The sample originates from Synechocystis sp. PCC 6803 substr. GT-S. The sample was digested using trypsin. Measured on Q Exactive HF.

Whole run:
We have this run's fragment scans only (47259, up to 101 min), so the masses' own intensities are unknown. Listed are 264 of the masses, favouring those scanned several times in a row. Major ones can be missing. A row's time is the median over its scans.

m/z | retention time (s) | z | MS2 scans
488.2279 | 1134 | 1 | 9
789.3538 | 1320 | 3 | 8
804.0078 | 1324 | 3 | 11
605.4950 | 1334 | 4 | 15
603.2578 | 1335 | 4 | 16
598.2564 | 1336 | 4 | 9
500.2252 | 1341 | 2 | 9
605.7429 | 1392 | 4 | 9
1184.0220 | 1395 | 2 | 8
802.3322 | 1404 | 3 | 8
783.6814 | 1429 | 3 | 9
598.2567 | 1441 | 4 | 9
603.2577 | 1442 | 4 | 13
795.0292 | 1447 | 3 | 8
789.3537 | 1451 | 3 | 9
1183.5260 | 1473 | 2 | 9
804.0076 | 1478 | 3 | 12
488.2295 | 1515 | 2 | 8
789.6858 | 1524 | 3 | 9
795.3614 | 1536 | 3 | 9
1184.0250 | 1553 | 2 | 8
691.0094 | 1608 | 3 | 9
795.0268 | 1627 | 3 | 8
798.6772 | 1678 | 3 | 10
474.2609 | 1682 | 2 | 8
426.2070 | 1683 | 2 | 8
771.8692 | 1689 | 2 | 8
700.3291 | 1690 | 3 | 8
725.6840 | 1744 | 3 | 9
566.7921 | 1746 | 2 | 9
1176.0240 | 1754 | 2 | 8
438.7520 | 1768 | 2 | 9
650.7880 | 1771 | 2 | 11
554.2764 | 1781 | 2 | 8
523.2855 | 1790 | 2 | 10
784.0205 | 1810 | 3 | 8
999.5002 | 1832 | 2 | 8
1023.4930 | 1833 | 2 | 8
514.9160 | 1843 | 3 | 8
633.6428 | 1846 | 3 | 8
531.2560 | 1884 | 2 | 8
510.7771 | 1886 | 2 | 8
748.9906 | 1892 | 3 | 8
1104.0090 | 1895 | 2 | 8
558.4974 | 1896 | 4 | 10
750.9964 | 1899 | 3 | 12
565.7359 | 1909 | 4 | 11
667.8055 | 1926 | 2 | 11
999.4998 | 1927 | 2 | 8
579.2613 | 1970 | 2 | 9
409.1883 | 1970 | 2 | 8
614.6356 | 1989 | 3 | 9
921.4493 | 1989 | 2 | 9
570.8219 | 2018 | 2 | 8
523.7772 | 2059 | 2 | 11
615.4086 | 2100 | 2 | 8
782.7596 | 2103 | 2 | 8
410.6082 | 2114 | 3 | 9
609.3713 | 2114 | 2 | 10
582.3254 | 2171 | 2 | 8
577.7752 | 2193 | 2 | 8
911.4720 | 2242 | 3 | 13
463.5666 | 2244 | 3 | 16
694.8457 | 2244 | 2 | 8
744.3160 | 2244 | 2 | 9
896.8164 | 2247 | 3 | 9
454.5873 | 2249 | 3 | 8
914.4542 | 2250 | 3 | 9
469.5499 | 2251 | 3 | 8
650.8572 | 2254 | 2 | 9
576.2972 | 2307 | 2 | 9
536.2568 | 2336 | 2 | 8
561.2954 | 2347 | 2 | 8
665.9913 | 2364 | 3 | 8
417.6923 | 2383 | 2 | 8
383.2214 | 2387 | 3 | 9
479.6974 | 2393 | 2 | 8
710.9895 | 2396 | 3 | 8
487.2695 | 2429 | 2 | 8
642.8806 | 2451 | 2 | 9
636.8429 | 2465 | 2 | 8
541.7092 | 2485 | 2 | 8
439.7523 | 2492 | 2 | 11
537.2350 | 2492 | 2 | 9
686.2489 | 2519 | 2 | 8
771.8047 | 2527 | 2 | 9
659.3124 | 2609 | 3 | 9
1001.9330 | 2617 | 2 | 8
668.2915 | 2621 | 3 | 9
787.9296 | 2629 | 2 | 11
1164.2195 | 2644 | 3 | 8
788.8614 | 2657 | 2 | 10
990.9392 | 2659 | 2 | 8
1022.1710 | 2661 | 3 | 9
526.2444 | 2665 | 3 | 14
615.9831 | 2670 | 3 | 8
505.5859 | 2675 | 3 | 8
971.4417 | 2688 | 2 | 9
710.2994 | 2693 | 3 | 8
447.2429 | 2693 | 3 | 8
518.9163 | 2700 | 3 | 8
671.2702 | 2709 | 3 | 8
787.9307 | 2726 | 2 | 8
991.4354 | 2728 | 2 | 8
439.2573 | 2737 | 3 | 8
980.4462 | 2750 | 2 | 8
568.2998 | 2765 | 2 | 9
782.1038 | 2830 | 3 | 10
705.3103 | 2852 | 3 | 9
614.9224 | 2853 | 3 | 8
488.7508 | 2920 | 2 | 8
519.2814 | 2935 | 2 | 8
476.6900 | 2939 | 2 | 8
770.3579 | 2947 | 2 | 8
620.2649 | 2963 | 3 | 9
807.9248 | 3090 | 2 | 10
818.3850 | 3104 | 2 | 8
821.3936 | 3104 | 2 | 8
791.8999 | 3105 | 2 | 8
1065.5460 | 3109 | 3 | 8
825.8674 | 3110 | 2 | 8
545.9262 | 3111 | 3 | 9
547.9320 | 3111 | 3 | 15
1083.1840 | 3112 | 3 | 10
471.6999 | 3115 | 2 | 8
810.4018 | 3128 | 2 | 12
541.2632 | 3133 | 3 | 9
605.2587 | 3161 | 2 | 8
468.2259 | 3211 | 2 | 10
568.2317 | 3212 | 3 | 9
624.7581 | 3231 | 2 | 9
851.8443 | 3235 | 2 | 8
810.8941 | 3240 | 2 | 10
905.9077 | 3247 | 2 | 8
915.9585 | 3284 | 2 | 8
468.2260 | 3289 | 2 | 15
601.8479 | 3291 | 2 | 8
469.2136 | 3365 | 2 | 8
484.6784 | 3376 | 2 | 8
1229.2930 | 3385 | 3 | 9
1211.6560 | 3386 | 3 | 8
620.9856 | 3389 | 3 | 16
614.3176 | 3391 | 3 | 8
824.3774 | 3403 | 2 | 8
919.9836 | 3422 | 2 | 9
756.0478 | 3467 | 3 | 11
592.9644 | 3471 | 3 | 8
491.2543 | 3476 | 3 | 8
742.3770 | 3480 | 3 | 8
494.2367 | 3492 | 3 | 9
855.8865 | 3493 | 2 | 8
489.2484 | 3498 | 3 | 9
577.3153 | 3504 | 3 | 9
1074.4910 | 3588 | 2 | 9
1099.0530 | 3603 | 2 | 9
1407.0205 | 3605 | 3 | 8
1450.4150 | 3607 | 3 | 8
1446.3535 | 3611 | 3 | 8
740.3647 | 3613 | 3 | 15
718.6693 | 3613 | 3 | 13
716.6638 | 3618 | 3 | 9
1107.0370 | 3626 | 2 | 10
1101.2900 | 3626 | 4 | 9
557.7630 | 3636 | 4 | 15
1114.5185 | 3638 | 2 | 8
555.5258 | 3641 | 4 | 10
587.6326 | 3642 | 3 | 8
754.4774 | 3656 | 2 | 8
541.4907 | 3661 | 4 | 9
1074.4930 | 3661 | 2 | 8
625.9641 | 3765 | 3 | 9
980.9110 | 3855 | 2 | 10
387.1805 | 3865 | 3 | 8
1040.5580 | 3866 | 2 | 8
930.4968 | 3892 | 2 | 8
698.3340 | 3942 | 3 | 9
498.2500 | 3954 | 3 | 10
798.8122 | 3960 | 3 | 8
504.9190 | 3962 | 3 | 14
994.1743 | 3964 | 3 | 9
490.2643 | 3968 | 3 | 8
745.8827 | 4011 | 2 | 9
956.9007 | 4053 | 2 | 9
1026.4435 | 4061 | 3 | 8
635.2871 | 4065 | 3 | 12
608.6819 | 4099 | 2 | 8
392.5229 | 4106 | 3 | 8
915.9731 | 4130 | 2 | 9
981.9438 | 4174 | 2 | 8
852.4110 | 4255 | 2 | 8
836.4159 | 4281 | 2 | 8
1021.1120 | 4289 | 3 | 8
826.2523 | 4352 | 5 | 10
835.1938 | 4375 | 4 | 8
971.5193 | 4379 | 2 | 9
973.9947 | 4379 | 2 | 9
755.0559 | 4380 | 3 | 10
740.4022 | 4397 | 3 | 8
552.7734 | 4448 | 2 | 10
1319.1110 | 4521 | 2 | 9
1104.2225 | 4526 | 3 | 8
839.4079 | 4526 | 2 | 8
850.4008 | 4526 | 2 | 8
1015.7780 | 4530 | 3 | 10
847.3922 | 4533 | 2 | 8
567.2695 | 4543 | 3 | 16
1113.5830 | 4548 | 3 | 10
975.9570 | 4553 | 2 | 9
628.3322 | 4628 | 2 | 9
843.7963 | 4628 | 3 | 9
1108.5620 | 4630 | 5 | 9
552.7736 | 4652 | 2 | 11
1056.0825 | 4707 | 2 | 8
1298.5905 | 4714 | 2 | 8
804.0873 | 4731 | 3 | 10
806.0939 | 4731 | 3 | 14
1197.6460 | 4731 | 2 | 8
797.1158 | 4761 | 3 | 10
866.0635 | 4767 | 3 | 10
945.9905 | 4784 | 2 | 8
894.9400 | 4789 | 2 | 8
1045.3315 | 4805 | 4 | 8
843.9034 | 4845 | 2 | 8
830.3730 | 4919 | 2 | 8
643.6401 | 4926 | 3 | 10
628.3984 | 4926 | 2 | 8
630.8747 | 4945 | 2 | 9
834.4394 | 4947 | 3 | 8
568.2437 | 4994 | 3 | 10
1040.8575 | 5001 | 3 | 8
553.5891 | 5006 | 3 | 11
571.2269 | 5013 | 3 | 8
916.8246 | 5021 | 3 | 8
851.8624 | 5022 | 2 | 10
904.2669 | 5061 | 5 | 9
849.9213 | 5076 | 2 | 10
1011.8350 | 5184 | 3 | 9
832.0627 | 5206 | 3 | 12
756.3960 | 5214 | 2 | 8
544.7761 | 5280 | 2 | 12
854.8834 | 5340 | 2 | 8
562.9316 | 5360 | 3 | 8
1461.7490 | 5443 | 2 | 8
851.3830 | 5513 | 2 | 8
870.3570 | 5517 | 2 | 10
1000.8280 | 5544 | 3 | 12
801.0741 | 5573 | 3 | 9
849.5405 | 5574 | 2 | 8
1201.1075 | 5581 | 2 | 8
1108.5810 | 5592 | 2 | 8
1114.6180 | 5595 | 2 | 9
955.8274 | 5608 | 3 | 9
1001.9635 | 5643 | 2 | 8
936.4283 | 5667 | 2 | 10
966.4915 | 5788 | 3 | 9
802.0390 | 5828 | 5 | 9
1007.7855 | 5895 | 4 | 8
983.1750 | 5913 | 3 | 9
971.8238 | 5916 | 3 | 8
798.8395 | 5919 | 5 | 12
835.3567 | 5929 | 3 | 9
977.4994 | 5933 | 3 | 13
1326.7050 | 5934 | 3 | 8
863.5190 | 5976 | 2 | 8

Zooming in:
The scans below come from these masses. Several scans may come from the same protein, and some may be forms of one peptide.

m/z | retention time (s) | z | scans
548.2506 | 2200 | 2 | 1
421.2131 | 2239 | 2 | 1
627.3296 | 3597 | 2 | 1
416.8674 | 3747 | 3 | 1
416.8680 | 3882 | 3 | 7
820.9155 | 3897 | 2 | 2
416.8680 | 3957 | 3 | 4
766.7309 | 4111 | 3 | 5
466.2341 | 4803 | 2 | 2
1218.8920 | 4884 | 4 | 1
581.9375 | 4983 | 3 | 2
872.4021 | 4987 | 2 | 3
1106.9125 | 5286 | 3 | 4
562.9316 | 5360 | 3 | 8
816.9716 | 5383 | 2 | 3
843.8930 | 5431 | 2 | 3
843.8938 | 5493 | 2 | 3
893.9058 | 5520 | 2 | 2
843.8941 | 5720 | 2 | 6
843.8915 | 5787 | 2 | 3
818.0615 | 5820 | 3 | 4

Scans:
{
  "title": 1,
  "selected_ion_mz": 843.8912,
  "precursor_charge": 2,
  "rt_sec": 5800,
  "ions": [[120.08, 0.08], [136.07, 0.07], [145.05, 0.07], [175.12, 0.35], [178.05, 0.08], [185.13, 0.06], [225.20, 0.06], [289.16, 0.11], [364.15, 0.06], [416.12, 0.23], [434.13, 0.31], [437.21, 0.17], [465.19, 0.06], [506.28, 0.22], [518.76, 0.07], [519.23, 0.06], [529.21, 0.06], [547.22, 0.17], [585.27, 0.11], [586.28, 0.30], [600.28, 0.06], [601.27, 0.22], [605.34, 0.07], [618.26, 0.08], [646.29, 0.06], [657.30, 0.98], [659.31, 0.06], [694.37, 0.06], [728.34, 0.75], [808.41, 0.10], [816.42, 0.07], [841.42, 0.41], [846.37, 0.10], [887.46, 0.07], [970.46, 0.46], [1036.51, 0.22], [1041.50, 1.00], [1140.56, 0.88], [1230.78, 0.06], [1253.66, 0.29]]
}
ID: DC(cam)SAIVAEIAGYFDR
Assignment confidence: near certain, 99%
Explained peaks:
m/z 1041.50: y_9
m/z 657.30: y_5
m/z 1140.56: y_10
m/z 728.34: y_6
m/z 970.46: y_8
m/z 841.42: y_7
m/z 175.12: y_1
m/z 434.13: b_4
m/z 1253.66: y_11
m/z 416.12: b_4-H2O
m/z 437.21: y_3
m/z 547.22: b_5
m/z 846.37: b_8
m/z 120.08: Imm-F
m/z 136.07: Imm-Y
m/z 600.28: y_4
m/z 646.29: b_6
m/z 185.13: internal AI
m/z 529.21: b_5-H2O

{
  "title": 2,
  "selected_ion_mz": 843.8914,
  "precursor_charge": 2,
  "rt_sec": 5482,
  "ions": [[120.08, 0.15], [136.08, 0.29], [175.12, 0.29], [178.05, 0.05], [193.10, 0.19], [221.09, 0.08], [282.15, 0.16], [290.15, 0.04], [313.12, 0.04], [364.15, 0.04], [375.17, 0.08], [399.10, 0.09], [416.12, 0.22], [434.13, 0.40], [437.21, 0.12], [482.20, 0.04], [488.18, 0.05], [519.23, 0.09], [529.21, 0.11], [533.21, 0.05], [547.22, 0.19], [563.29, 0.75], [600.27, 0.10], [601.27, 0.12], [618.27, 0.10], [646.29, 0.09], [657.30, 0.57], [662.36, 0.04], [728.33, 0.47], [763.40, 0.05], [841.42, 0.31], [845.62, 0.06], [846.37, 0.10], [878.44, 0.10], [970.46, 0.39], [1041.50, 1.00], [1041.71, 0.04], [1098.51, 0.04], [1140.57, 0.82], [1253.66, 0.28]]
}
The same precursor as scan 1, but 5 min earlier. Recurring here: scan 1's y_3, y_5, y_6, y_7, y_8, y_9, y_10 and y_11.
ID: DC(cam)SAIVAEIAGYFDR
Assignment confidence: near certain, 99%
Explained peaks:
m/z 1041.50: y_9
m/z 1140.57: y_10
m/z 657.30: y_5
m/z 728.33: y_6
m/z 434.13: b_4
m/z 970.46: y_8
m/z 841.42: y_7
m/z 175.12: y_1
m/z 136.08: Imm-Y
m/z 1253.66: y_11
m/z 416.12: b_4-H2O
m/z 547.22: b_5
m/z 193.10: internal GY-CO
m/z 120.08: Imm-F
m/z 437.21: y_3
m/z 529.21: b_5-H2O
m/z 221.09: internal GY
m/z 290.15: y_2

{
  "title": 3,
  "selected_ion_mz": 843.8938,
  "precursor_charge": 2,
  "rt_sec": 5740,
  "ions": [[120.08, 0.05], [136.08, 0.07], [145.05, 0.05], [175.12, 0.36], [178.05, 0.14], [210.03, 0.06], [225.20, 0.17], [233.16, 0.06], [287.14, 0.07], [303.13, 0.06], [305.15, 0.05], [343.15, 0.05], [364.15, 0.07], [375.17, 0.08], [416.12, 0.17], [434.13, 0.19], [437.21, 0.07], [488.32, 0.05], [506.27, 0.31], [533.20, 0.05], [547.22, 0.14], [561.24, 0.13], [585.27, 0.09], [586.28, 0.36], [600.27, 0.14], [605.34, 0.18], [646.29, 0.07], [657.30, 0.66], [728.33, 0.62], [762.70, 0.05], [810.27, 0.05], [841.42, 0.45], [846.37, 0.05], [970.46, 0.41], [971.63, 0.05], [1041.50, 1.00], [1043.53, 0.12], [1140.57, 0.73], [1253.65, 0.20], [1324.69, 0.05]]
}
Same precursor as scan 2, but 4 min later. A modification may sit on another residue here, which would move the fragments between the two sites. The peaks in common include that scan's y_3, y_5, y_6, y_7, y_8, y_9, y_10 and y_11.
ID: GDCSAIVAEIAGYFDR
Assignment confidence: near certain, 99%
Explained peaks:
m/z 1041.50: y_9
m/z 1140.57: y_10
m/z 657.30: y_5
m/z 728.33: y_6
m/z 841.42: y_7
m/z 970.46: y_8
m/z 175.12: y_1
m/z 1253.65: y_11
m/z 434.13: b_5
m/z 416.12: b_5-H2O
m/z 547.22: b_6
m/z 600.27: y_4
m/z 375.17: internal CSAI
m/z 136.08: Imm-Y
m/z 437.21: y_3
m/z 646.29: b_7
m/z 1324.69: y_12
m/z 120.08: Imm-F
m/z 846.37: b_9

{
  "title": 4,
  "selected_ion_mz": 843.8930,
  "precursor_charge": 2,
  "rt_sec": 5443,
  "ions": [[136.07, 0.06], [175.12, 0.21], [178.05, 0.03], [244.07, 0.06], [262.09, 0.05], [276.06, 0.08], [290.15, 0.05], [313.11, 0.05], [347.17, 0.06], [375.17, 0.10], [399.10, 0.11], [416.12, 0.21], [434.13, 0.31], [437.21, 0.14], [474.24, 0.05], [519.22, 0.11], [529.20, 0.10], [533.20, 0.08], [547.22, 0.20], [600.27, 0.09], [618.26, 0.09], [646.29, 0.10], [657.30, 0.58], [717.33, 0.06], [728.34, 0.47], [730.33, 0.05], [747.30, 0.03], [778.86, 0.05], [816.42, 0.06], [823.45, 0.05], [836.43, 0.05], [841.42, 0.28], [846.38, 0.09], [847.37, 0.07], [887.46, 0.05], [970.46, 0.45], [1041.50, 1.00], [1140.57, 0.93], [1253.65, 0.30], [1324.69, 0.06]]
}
Same precursor as scan 3, but 5 min earlier. Shared peaks include that scan's y_5, y_6, y_7, y_8, y_9, y_10, y_11 and y_12.
ID: GDCSAIVAEIAGYFDR
Assignment confidence: near certain, 99%
Explained peaks:
m/z 1041.50: y_9
m/z 1140.57: y_10
m/z 657.30: y_5
m/z 728.34: y_6
m/z 970.46: y_8
m/z 434.13: b_5
m/z 1253.65: y_11
m/z 841.42: y_7
m/z 175.12: y_1
m/z 416.12: b_5-H2O
m/z 547.22: b_6
m/z 437.21: y_3
m/z 519.22: a_6
m/z 646.29: b_7
m/z 375.17: internal CSAI
m/z 529.20: b_6-H2O
m/z 600.27: y_4
m/z 276.06: b_3
m/z 136.07: Imm-Y
m/z 1324.69: y_12
m/z 244.07: internal CSA-H2O
m/z 717.33: b_8
m/z 290.15: y_2
m/z 262.09: internal CSA

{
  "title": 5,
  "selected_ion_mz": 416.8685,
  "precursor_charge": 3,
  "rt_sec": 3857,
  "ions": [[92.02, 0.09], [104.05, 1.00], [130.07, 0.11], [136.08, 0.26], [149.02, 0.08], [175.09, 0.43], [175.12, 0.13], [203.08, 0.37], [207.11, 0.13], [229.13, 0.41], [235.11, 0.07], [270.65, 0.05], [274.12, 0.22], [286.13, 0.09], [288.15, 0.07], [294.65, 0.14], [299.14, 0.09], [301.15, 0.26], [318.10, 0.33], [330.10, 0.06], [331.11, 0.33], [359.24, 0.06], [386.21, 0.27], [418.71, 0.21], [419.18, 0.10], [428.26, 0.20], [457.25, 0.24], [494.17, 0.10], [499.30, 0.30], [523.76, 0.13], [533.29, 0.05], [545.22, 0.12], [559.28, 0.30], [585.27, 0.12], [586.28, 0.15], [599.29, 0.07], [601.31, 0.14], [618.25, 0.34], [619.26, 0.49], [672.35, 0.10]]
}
ID: no peptide assigned

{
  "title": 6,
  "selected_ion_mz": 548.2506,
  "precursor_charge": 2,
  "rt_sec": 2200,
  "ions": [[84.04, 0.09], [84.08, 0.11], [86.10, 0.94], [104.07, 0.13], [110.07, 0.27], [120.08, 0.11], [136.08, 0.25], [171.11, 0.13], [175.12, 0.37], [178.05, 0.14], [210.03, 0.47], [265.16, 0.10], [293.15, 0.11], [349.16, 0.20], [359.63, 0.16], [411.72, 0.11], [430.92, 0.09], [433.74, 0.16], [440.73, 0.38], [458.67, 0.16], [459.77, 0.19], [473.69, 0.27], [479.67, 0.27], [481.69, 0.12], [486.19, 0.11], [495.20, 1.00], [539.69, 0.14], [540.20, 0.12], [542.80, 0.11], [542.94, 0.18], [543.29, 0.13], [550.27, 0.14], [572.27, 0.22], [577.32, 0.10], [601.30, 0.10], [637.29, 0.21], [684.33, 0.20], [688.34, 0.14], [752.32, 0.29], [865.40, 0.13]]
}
ID: ETIDGEEFR
Assignment confidence: near certain, 99%
Explained peaks:
m/z 86.10: Imm-L/I
m/z 175.12: y_1
m/z 752.32: y_6
m/z 637.29: y_5
m/z 865.40: y_7
m/z 120.08: Imm-F
m/z 84.04: Imm-E-H2O

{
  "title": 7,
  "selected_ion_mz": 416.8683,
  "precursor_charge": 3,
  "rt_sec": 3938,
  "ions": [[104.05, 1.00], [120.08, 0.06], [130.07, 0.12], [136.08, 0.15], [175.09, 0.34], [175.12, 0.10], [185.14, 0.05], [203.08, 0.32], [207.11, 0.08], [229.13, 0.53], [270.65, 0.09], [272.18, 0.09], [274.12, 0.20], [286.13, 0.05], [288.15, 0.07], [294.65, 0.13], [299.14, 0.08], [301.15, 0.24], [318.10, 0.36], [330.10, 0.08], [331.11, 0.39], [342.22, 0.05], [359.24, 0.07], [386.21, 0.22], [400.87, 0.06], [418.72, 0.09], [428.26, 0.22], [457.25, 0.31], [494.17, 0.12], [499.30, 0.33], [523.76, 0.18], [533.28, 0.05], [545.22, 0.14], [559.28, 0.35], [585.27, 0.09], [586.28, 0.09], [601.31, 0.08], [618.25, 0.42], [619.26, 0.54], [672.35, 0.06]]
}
ID: unidentified

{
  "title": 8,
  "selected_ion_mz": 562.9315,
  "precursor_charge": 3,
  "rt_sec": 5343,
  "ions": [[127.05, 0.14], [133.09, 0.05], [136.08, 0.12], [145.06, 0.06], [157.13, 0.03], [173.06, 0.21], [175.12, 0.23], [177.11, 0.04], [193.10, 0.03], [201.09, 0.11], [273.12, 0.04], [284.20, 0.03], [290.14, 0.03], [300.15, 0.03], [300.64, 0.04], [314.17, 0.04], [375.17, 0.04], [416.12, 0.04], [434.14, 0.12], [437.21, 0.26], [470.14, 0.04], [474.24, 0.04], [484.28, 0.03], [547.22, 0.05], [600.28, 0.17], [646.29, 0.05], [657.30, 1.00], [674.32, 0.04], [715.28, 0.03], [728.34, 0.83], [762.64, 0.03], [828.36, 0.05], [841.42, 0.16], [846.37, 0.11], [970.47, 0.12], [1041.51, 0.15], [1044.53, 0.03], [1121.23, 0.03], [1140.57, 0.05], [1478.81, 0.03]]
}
The same neutral mass as scan 3, at another charge, but 7 min earlier. Recurring here: scan 3's y_3, y_4, y_5, y_6, y_7, y_8, y_9 and y_10.
ID: GDCSAIVAEIAGYFDR
Assignment confidence: near certain, 99%
Explained peaks:
m/z 657.30: y_5
m/z 728.34: y_6
m/z 437.21: y_3
m/z 175.12: y_1
m/z 173.06: b_2
m/z 600.28: y_4
m/z 841.42: y_7
m/z 1041.51: y_9
m/z 434.14: b_5
m/z 970.47: y_8
m/z 136.08: Imm-Y
m/z 846.37: b_9
m/z 201.09: internal AE
m/z 145.06: a_2
m/z 547.22: b_6
m/z 646.29: b_7
m/z 828.36: b_9-H2O
m/z 1140.57: y_10
m/z 314.17: internal AEI
m/z 375.17: internal CSAI
m/z 416.12: b_5-H2O
m/z 300.64: y_4++
m/z 273.12: y_2-NH3
m/z 290.14: y_2
m/z 284.20: internal AIV

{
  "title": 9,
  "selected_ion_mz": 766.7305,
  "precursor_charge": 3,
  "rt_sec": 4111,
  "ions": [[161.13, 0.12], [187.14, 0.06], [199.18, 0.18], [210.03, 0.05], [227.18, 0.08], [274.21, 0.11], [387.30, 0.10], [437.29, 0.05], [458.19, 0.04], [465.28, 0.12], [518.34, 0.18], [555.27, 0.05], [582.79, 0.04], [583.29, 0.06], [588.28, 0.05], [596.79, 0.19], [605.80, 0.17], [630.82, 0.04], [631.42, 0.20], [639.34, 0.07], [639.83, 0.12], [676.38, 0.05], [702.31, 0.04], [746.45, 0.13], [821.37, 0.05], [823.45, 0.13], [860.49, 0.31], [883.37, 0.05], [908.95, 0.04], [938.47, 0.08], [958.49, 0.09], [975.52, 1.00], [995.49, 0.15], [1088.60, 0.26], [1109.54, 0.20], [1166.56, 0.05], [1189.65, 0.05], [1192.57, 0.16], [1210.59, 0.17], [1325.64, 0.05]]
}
ID: no confident match

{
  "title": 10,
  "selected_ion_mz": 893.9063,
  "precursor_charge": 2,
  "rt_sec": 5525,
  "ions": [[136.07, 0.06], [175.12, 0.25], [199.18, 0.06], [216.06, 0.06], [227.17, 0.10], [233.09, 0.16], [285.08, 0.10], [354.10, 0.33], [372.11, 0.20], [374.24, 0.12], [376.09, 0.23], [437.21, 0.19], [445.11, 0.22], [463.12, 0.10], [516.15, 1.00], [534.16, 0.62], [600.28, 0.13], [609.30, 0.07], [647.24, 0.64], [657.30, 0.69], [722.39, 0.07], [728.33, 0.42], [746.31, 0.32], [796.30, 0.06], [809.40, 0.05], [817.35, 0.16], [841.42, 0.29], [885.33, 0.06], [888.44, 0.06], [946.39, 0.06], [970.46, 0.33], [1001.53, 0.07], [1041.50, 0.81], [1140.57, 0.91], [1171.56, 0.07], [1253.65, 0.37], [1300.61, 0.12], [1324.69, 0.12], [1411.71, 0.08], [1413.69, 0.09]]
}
Against scan 3, this peptide measures about 100.02 Da heavier. Shared peaks include that scan's y_5, y_6, y_7, y_8, y_9, y_10, y_11 and y_12. Moved by the same mass: scan 3's b_5 to 534.16, b_6 to 647.24, b_7 to 746.31, b_9 to 946.39.
ID: (carb)-GDC(cam)SAIVAEIAGYFDR
Assignment confidence: very likely, 90%
Explained peaks:
m/z 516.15: b_5-H2O
m/z 1140.57: y_10
m/z 1041.50: y_9
m/z 657.30: y_5
m/z 647.24: b_6
m/z 534.16: b_5
m/z 728.33: y_6
m/z 1253.65: y_11
m/z 970.46: y_8
m/z 746.31: b_7
m/z 841.42: y_7
m/z 175.12: y_1
m/z 376.09: b_3
m/z 445.11: b_4-H2O
m/z 437.21: y_3
m/z 817.35: b_8
m/z 600.28: y_4
m/z 1324.69: y_12
m/z 463.12: b_4
m/z 1411.71: y_13
m/z 946.39: b_9
m/z 136.07: Imm-Y
m/z 216.06: b_2

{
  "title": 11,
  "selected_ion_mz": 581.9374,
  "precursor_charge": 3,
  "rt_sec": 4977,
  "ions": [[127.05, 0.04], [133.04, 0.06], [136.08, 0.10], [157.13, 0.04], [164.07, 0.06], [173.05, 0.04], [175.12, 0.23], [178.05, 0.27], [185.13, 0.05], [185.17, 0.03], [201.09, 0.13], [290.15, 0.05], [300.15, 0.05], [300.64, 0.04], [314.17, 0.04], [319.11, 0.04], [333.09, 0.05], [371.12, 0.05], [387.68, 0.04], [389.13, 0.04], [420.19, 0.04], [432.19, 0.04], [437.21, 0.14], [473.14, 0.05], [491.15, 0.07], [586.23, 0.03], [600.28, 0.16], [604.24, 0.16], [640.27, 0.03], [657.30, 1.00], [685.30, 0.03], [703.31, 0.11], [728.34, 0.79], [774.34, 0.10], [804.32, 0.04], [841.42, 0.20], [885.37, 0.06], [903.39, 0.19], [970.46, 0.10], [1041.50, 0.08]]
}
Compared with scan 3, the neutral mass is about 57.02 Da heavier. Recurring here: scan 3's y_1, y_3, y_4, y_5, y_6, y_7, y_8 and y_9. Moved by the same mass: scan 3's b_5 to 491.15, b_6 to 604.24, b_7 to 703.31, b_9 to 903.39.
ID: GDC(cam)SAIVAEIAGYFDR
Assignment confidence: near certain, 99%
Explained peaks:
m/z 657.30: y_5
m/z 728.34: y_6
m/z 175.12: y_1
m/z 841.42: y_7
m/z 903.39: b_9
m/z 604.24: b_6
m/z 600.28: y_4
m/z 437.21: y_3
m/z 201.09: internal AE
m/z 703.31: b_7
m/z 774.34: b_8
m/z 136.08: Imm-Y
m/z 970.46: y_8
m/z 1041.50: y_9
m/z 491.15: b_5
m/z 133.04: Imm-C(cam)
m/z 885.37: b_9-H2O
m/z 473.14: b_5-H2O
m/z 185.13: internal AI
m/z 300.15: internal VAE
m/z 333.09: b_3
m/z 290.15: y_2
m/z 432.19: internal C(cam)SAI
m/z 319.11: internal C(cam)SA
m/z 420.19: y_3-NH3
m/z 157.13: internal AI-CO
m/z 314.17: internal AEI
m/z 173.05: b_2
m/z 300.64: y_4++
m/z 586.23: b_6-H2O
m/z 685.30: b_7-H2O
m/z 640.27: y_5-NH3

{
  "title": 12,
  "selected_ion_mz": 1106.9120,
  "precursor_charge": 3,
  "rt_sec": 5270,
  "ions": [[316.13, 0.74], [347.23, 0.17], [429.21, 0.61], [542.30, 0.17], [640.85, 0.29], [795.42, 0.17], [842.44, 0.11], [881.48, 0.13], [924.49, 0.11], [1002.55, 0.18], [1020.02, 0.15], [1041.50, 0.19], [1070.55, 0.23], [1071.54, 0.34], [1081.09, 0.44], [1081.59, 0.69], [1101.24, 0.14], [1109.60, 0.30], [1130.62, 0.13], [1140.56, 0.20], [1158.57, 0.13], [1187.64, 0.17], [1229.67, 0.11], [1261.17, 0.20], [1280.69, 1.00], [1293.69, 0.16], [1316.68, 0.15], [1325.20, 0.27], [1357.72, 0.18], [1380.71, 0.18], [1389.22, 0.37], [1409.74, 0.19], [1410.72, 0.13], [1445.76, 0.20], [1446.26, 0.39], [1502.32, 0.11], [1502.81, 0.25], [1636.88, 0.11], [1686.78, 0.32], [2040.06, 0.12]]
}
ID: WELLQQM(ox)NVGTRPINLEPIFQGYIDSLK
Assignment confidence: near certain, 99%
Explained peaks:
m/z 1280.69: y_11
m/z 316.13: b_2
m/z 1081.59: y_19++ 13C
m/z 429.21: b_3
m/z 1081.09: y_19++
m/z 1446.26: y_25++ 13C
m/z 1389.22: y_24++
m/z 640.85: y_11++
m/z 1325.20: y_23++
m/z 1070.55: y_9
m/z 1261.17: y_22++
m/z 1445.76: y_25++
m/z 1409.74: y_12
m/z 1380.71: y_24-NH3++
m/z 1187.64: y_21++
m/z 795.42: y_7
m/z 347.23: y_3
m/z 542.30: b_4
m/z 1020.02: b_17++
m/z 1316.68: y_23-NH3++
m/z 1101.24: prec-NH3+++
m/z 1158.57: b_9
m/z 1130.62: y_20++

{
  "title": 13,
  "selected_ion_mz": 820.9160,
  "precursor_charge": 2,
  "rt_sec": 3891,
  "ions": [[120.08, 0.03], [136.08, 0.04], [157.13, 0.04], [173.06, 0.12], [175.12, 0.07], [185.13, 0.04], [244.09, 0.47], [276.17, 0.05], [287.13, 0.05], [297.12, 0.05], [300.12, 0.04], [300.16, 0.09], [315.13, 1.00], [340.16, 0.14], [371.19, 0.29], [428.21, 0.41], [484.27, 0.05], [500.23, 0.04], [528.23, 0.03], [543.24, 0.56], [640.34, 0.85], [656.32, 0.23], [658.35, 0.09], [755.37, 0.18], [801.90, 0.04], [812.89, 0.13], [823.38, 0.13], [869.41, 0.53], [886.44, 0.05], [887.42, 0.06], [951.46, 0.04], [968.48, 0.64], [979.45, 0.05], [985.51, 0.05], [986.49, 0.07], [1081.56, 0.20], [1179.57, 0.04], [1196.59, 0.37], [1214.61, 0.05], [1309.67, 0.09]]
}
ID: (carb)-EAALDIVNDPNGITR
Assignment confidence: very likely, 90%
Explained peaks:
m/z 315.13: b_3
m/z 640.34: y_6-NH3
m/z 968.48: y_9-NH3
m/z 543.24: b_5
m/z 869.41: y_8-NH3
m/z 244.09: b_2
m/z 428.21: b_4
m/z 1196.59: y_11-NH3
m/z 371.19: internal AALD
m/z 656.32: b_6
m/z 1081.56: y_10-NH3
m/z 755.37: y_7-NH3
m/z 173.06: b_1
m/z 300.16: internal ALD
m/z 1309.67: y_12-NH3
m/z 175.12: y_1
m/z 985.51: y_9
m/z 276.17: y_2
m/z 297.12: b_3-H2O
m/z 886.44: y_8
m/z 287.13: a_3
m/z 157.13: internal AL-CO
m/z 185.13: internal AL

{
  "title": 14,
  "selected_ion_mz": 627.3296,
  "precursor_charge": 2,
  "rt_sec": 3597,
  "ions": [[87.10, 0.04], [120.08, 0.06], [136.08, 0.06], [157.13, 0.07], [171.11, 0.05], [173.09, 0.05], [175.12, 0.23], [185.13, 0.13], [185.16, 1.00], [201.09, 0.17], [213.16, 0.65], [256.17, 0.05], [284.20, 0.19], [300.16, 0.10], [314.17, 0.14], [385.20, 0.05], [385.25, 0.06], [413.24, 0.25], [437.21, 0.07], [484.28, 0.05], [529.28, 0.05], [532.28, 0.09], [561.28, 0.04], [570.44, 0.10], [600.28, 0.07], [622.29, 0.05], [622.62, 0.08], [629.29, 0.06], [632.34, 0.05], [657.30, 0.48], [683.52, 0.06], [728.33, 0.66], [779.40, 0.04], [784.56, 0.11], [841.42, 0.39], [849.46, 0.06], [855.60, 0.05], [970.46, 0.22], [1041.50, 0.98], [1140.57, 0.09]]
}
Compared with scan 1, the neutral mass is about 433.12 Da lighter. The peaks in common include scan 1's y_3, y_4, y_5, y_6, y_7, y_8, y_9 and y_10. Moved by the same mass: scan 1's b_6 to 213.16 (b_2 here), b_8 to 413.24 (b_4 here).
ID: IVAEIAGYFDR
Assignment confidence: near certain, 99%
Explained peaks:
m/z 185.16: a_2
m/z 1041.50: y_9
m/z 728.33: y_6
m/z 213.16: b_2
m/z 657.30: y_5
m/z 841.42: y_7
m/z 413.24: b_4
m/z 175.12: y_1
m/z 970.46: y_8
m/z 284.20: b_3
m/z 201.09: internal AE
m/z 314.17: internal AEI
m/z 185.13: internal IA
m/z 300.16: internal VAE
m/z 1140.57: y_10
m/z 157.13: internal IA-CO
m/z 600.28: y_4
m/z 437.21: y_3
m/z 120.08: Imm-F
m/z 136.08: Imm-Y
m/z 173.09: internal AE-CO
m/z 171.11: internal VA

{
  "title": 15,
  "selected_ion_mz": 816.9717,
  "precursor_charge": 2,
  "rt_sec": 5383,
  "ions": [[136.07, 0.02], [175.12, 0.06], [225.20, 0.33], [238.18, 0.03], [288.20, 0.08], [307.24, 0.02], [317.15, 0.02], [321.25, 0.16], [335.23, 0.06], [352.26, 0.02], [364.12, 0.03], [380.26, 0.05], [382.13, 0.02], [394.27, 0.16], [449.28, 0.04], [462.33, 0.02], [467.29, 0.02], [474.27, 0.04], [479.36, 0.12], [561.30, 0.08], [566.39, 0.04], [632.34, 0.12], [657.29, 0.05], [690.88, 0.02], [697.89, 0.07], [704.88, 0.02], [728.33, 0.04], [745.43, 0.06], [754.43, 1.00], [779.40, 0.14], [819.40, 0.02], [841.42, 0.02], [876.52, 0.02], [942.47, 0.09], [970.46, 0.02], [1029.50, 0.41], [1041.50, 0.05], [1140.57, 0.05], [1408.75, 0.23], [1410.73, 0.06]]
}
ID: unassigned

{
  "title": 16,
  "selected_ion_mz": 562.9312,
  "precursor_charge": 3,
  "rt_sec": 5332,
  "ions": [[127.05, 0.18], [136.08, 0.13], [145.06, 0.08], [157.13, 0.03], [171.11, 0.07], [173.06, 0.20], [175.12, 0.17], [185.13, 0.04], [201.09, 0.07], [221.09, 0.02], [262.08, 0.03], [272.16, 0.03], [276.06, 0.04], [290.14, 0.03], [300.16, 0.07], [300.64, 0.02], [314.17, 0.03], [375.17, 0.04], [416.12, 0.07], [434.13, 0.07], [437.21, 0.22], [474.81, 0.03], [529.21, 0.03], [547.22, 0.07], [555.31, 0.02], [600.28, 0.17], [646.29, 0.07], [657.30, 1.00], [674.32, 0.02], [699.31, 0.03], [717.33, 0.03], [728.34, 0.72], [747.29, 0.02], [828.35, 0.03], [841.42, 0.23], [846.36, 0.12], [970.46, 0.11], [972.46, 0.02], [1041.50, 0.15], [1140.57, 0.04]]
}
Same neutral mass as scan 4, at another charge, but 2 min earlier. Recurring here: that scan's y_3, y_4, y_5, y_6, y_7, y_8, y_9 and y_10.
ID: GDCSAIVAEIAGYFDR
Assignment confidence: near certain, 99%
Explained peaks:
m/z 657.30: y_5
m/z 728.34: y_6
m/z 841.42: y_7
m/z 437.21: y_3
m/z 173.06: b_2
m/z 175.12: y_1
m/z 600.28: y_4
m/z 1041.50: y_9
m/z 136.08: Imm-Y
m/z 846.36: b_9
m/z 970.46: y_8
m/z 145.06: a_2
m/z 201.09: internal AE
m/z 434.13: b_5
m/z 300.16: internal VAE
m/z 646.29: b_7
m/z 547.22: b_6
m/z 416.12: b_5-H2O
m/z 171.11: internal VA
m/z 375.17: internal CSAI
m/z 276.06: b_3
m/z 185.13: internal AI
m/z 1140.57: y_10
m/z 828.35: b_9-H2O
m/z 157.13: internal AI-CO
m/z 262.08: internal CSA
m/z 272.16: internal SAI
m/z 717.33: b_8
m/z 314.17: internal AEI
m/z 290.14: y_2
m/z 699.31: b_8-H2O
m/z 300.64: y_4++
m/z 221.09: internal GY

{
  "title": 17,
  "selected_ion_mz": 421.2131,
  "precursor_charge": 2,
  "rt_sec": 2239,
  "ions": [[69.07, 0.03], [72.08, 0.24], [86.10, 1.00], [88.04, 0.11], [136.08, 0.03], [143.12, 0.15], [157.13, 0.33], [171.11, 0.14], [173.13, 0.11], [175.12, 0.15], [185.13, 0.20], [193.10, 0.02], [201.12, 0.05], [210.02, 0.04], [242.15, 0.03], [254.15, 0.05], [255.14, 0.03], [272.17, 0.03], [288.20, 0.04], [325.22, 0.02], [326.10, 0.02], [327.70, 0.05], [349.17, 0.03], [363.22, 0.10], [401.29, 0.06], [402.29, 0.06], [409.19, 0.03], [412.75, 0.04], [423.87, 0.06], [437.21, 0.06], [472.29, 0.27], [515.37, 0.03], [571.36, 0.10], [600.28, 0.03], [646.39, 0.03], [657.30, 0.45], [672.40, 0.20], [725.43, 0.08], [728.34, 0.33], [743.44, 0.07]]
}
Against scan 14, the neutral mass is about 412.23 Da lighter. The peaks in common include that scan's y_1, y_3, y_4, y_5 and y_6.
ID: IAGYFDR
Assignment confidence: near certain, 98%
Explained peaks:
m/z 86.10: Imm-L/I
m/z 657.30: y_5
m/z 157.13: a_2
m/z 728.34: y_6
m/z 185.13: b_2
m/z 175.12: y_1
m/z 88.04: Imm-D
m/z 437.21: y_3
m/z 136.08: Imm-Y
m/z 242.15: b_3
m/z 600.28: y_4

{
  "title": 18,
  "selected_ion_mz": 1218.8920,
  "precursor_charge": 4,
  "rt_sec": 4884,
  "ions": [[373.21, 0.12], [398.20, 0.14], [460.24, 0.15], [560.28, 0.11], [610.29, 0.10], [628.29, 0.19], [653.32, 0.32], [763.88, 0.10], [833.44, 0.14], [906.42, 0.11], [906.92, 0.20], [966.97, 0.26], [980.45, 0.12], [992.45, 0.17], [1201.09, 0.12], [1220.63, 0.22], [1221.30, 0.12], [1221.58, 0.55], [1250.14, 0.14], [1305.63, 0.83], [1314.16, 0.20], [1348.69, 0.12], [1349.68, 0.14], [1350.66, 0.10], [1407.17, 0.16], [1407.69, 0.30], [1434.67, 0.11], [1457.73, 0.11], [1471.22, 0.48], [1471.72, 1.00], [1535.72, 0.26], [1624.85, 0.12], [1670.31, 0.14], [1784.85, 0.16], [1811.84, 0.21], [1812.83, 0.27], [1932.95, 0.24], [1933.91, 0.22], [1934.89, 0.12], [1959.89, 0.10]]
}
ID: none found

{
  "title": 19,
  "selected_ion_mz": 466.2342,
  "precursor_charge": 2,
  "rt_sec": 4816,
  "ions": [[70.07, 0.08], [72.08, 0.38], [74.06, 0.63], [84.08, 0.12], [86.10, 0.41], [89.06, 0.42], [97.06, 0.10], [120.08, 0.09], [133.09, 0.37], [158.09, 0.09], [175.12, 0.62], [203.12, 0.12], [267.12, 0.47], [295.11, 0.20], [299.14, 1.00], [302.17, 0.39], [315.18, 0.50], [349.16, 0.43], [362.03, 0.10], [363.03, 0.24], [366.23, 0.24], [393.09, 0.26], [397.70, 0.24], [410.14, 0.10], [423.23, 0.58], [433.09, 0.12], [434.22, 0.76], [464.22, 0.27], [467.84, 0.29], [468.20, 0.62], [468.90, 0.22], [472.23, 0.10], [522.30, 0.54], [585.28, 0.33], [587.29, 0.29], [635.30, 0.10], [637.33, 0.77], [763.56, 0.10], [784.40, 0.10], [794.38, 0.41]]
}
ID: unidentified
A peptide near this m/z would explain some peaks: M(ox)FDVFTR (2+), giving y_1 175.12, b_2 295.11, b_3 410.14, y_3 423.23, y_4 522.30, y_5 637.33, y_6 784.40

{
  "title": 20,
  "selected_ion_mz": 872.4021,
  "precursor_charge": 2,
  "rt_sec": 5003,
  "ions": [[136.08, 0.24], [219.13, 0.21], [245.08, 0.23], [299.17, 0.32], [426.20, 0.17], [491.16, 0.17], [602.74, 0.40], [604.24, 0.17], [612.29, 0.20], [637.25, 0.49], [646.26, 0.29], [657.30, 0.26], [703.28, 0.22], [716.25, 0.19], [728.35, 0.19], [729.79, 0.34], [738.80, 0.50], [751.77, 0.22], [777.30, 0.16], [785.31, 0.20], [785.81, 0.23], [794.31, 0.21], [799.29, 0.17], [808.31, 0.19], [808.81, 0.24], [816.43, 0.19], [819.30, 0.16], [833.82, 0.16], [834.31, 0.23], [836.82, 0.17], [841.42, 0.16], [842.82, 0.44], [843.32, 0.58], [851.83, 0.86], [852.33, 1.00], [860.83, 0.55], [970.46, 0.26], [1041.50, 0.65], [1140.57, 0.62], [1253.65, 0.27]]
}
Same neutral mass as scan 11, at another charge and at about the same time. The peaks in common include that scan's b_5, b_6, y_5, y_6, y_7, y_8 and y_9.
ID: GDC(cam)SAIVAEIAGYFDR
Assignment confidence: very likely, 90%
Explained peaks:
m/z 1041.50: y_9
m/z 1140.57: y_10
m/z 1253.65: y_11
m/z 657.30: y_5
m/z 970.46: y_8
m/z 136.08: Imm-Y
m/z 728.35: y_6
m/z 604.24: b_6
m/z 491.16: b_5
m/z 841.42: y_7

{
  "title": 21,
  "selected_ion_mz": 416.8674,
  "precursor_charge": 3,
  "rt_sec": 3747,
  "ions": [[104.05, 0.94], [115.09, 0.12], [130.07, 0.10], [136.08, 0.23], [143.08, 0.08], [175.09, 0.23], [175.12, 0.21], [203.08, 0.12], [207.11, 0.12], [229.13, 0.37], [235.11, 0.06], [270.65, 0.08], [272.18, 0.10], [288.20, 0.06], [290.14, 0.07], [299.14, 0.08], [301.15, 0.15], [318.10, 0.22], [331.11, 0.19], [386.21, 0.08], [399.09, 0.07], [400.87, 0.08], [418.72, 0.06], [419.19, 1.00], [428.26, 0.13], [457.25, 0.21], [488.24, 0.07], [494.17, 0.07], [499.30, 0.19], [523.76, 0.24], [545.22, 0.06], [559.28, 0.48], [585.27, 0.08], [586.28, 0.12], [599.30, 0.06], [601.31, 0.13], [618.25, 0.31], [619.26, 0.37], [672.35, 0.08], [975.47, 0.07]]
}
ID: no peptide assigned

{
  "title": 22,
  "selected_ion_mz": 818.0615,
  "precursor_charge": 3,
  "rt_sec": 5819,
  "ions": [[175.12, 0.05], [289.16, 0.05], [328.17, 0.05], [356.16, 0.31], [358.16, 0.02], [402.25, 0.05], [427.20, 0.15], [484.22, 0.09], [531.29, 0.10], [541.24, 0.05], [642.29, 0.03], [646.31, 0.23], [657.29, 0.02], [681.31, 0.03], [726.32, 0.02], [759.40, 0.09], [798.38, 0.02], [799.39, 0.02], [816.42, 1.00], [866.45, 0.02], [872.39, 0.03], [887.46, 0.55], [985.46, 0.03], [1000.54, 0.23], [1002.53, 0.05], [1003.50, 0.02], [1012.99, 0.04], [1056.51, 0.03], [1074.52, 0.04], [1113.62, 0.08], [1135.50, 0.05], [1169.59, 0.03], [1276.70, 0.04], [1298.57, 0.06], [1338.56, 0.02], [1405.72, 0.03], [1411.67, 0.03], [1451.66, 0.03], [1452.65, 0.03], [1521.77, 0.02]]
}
ID: no peptide assigned

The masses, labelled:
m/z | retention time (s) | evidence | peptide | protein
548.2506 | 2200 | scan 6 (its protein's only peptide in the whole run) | ETIDGEEFR | ftsH2 (rests on one peptide)
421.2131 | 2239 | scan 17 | IAGYFDR | cpcB
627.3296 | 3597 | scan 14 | IVAEIAGYFDR | cpcB
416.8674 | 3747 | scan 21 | unknown | -
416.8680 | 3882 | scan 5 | unknown | -
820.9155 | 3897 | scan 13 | (carb)-EAALDIVNDPNGITR | cpcB
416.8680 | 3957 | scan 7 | unknown | -
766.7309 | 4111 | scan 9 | unknown | -
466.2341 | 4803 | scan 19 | unknown | -
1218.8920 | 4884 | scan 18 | unknown | -
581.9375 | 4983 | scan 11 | GDC(cam)SAIVAEIAGYFDR | cpcB
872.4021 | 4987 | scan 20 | GDC(cam)SAIVAEIAGYFDR | cpcB
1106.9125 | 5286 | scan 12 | WELLQQM(ox)NVGTRPINLEPIFQGYIDSLK | KRT2 of Homo sapiens (or a close relative), a contaminant
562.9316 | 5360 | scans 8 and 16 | GDCSAIVAEIAGYFDR | cpcB
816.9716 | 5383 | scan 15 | unknown | -
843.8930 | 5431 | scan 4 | GDCSAIVAEIAGYFDR | cpcB
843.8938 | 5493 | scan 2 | DC(cam)SAIVAEIAGYFDR | cpcB
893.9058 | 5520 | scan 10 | (carb)-GDC(cam)SAIVAEIAGYFDR | cpcB
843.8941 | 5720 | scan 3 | GDCSAIVAEIAGYFDR | cpcB
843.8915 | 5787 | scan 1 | DC(cam)SAIVAEIAGYFDR | cpcB
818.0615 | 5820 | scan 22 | unknown | -

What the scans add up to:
- Scans 1, 2, 3, 4, 8, 10, 11, 13, 14, 16, 17 and 20: 5 peptides of C-phycocyanin beta subunit (cpcB, Q54714). These scans cover residues 136-166 of its 172 residues.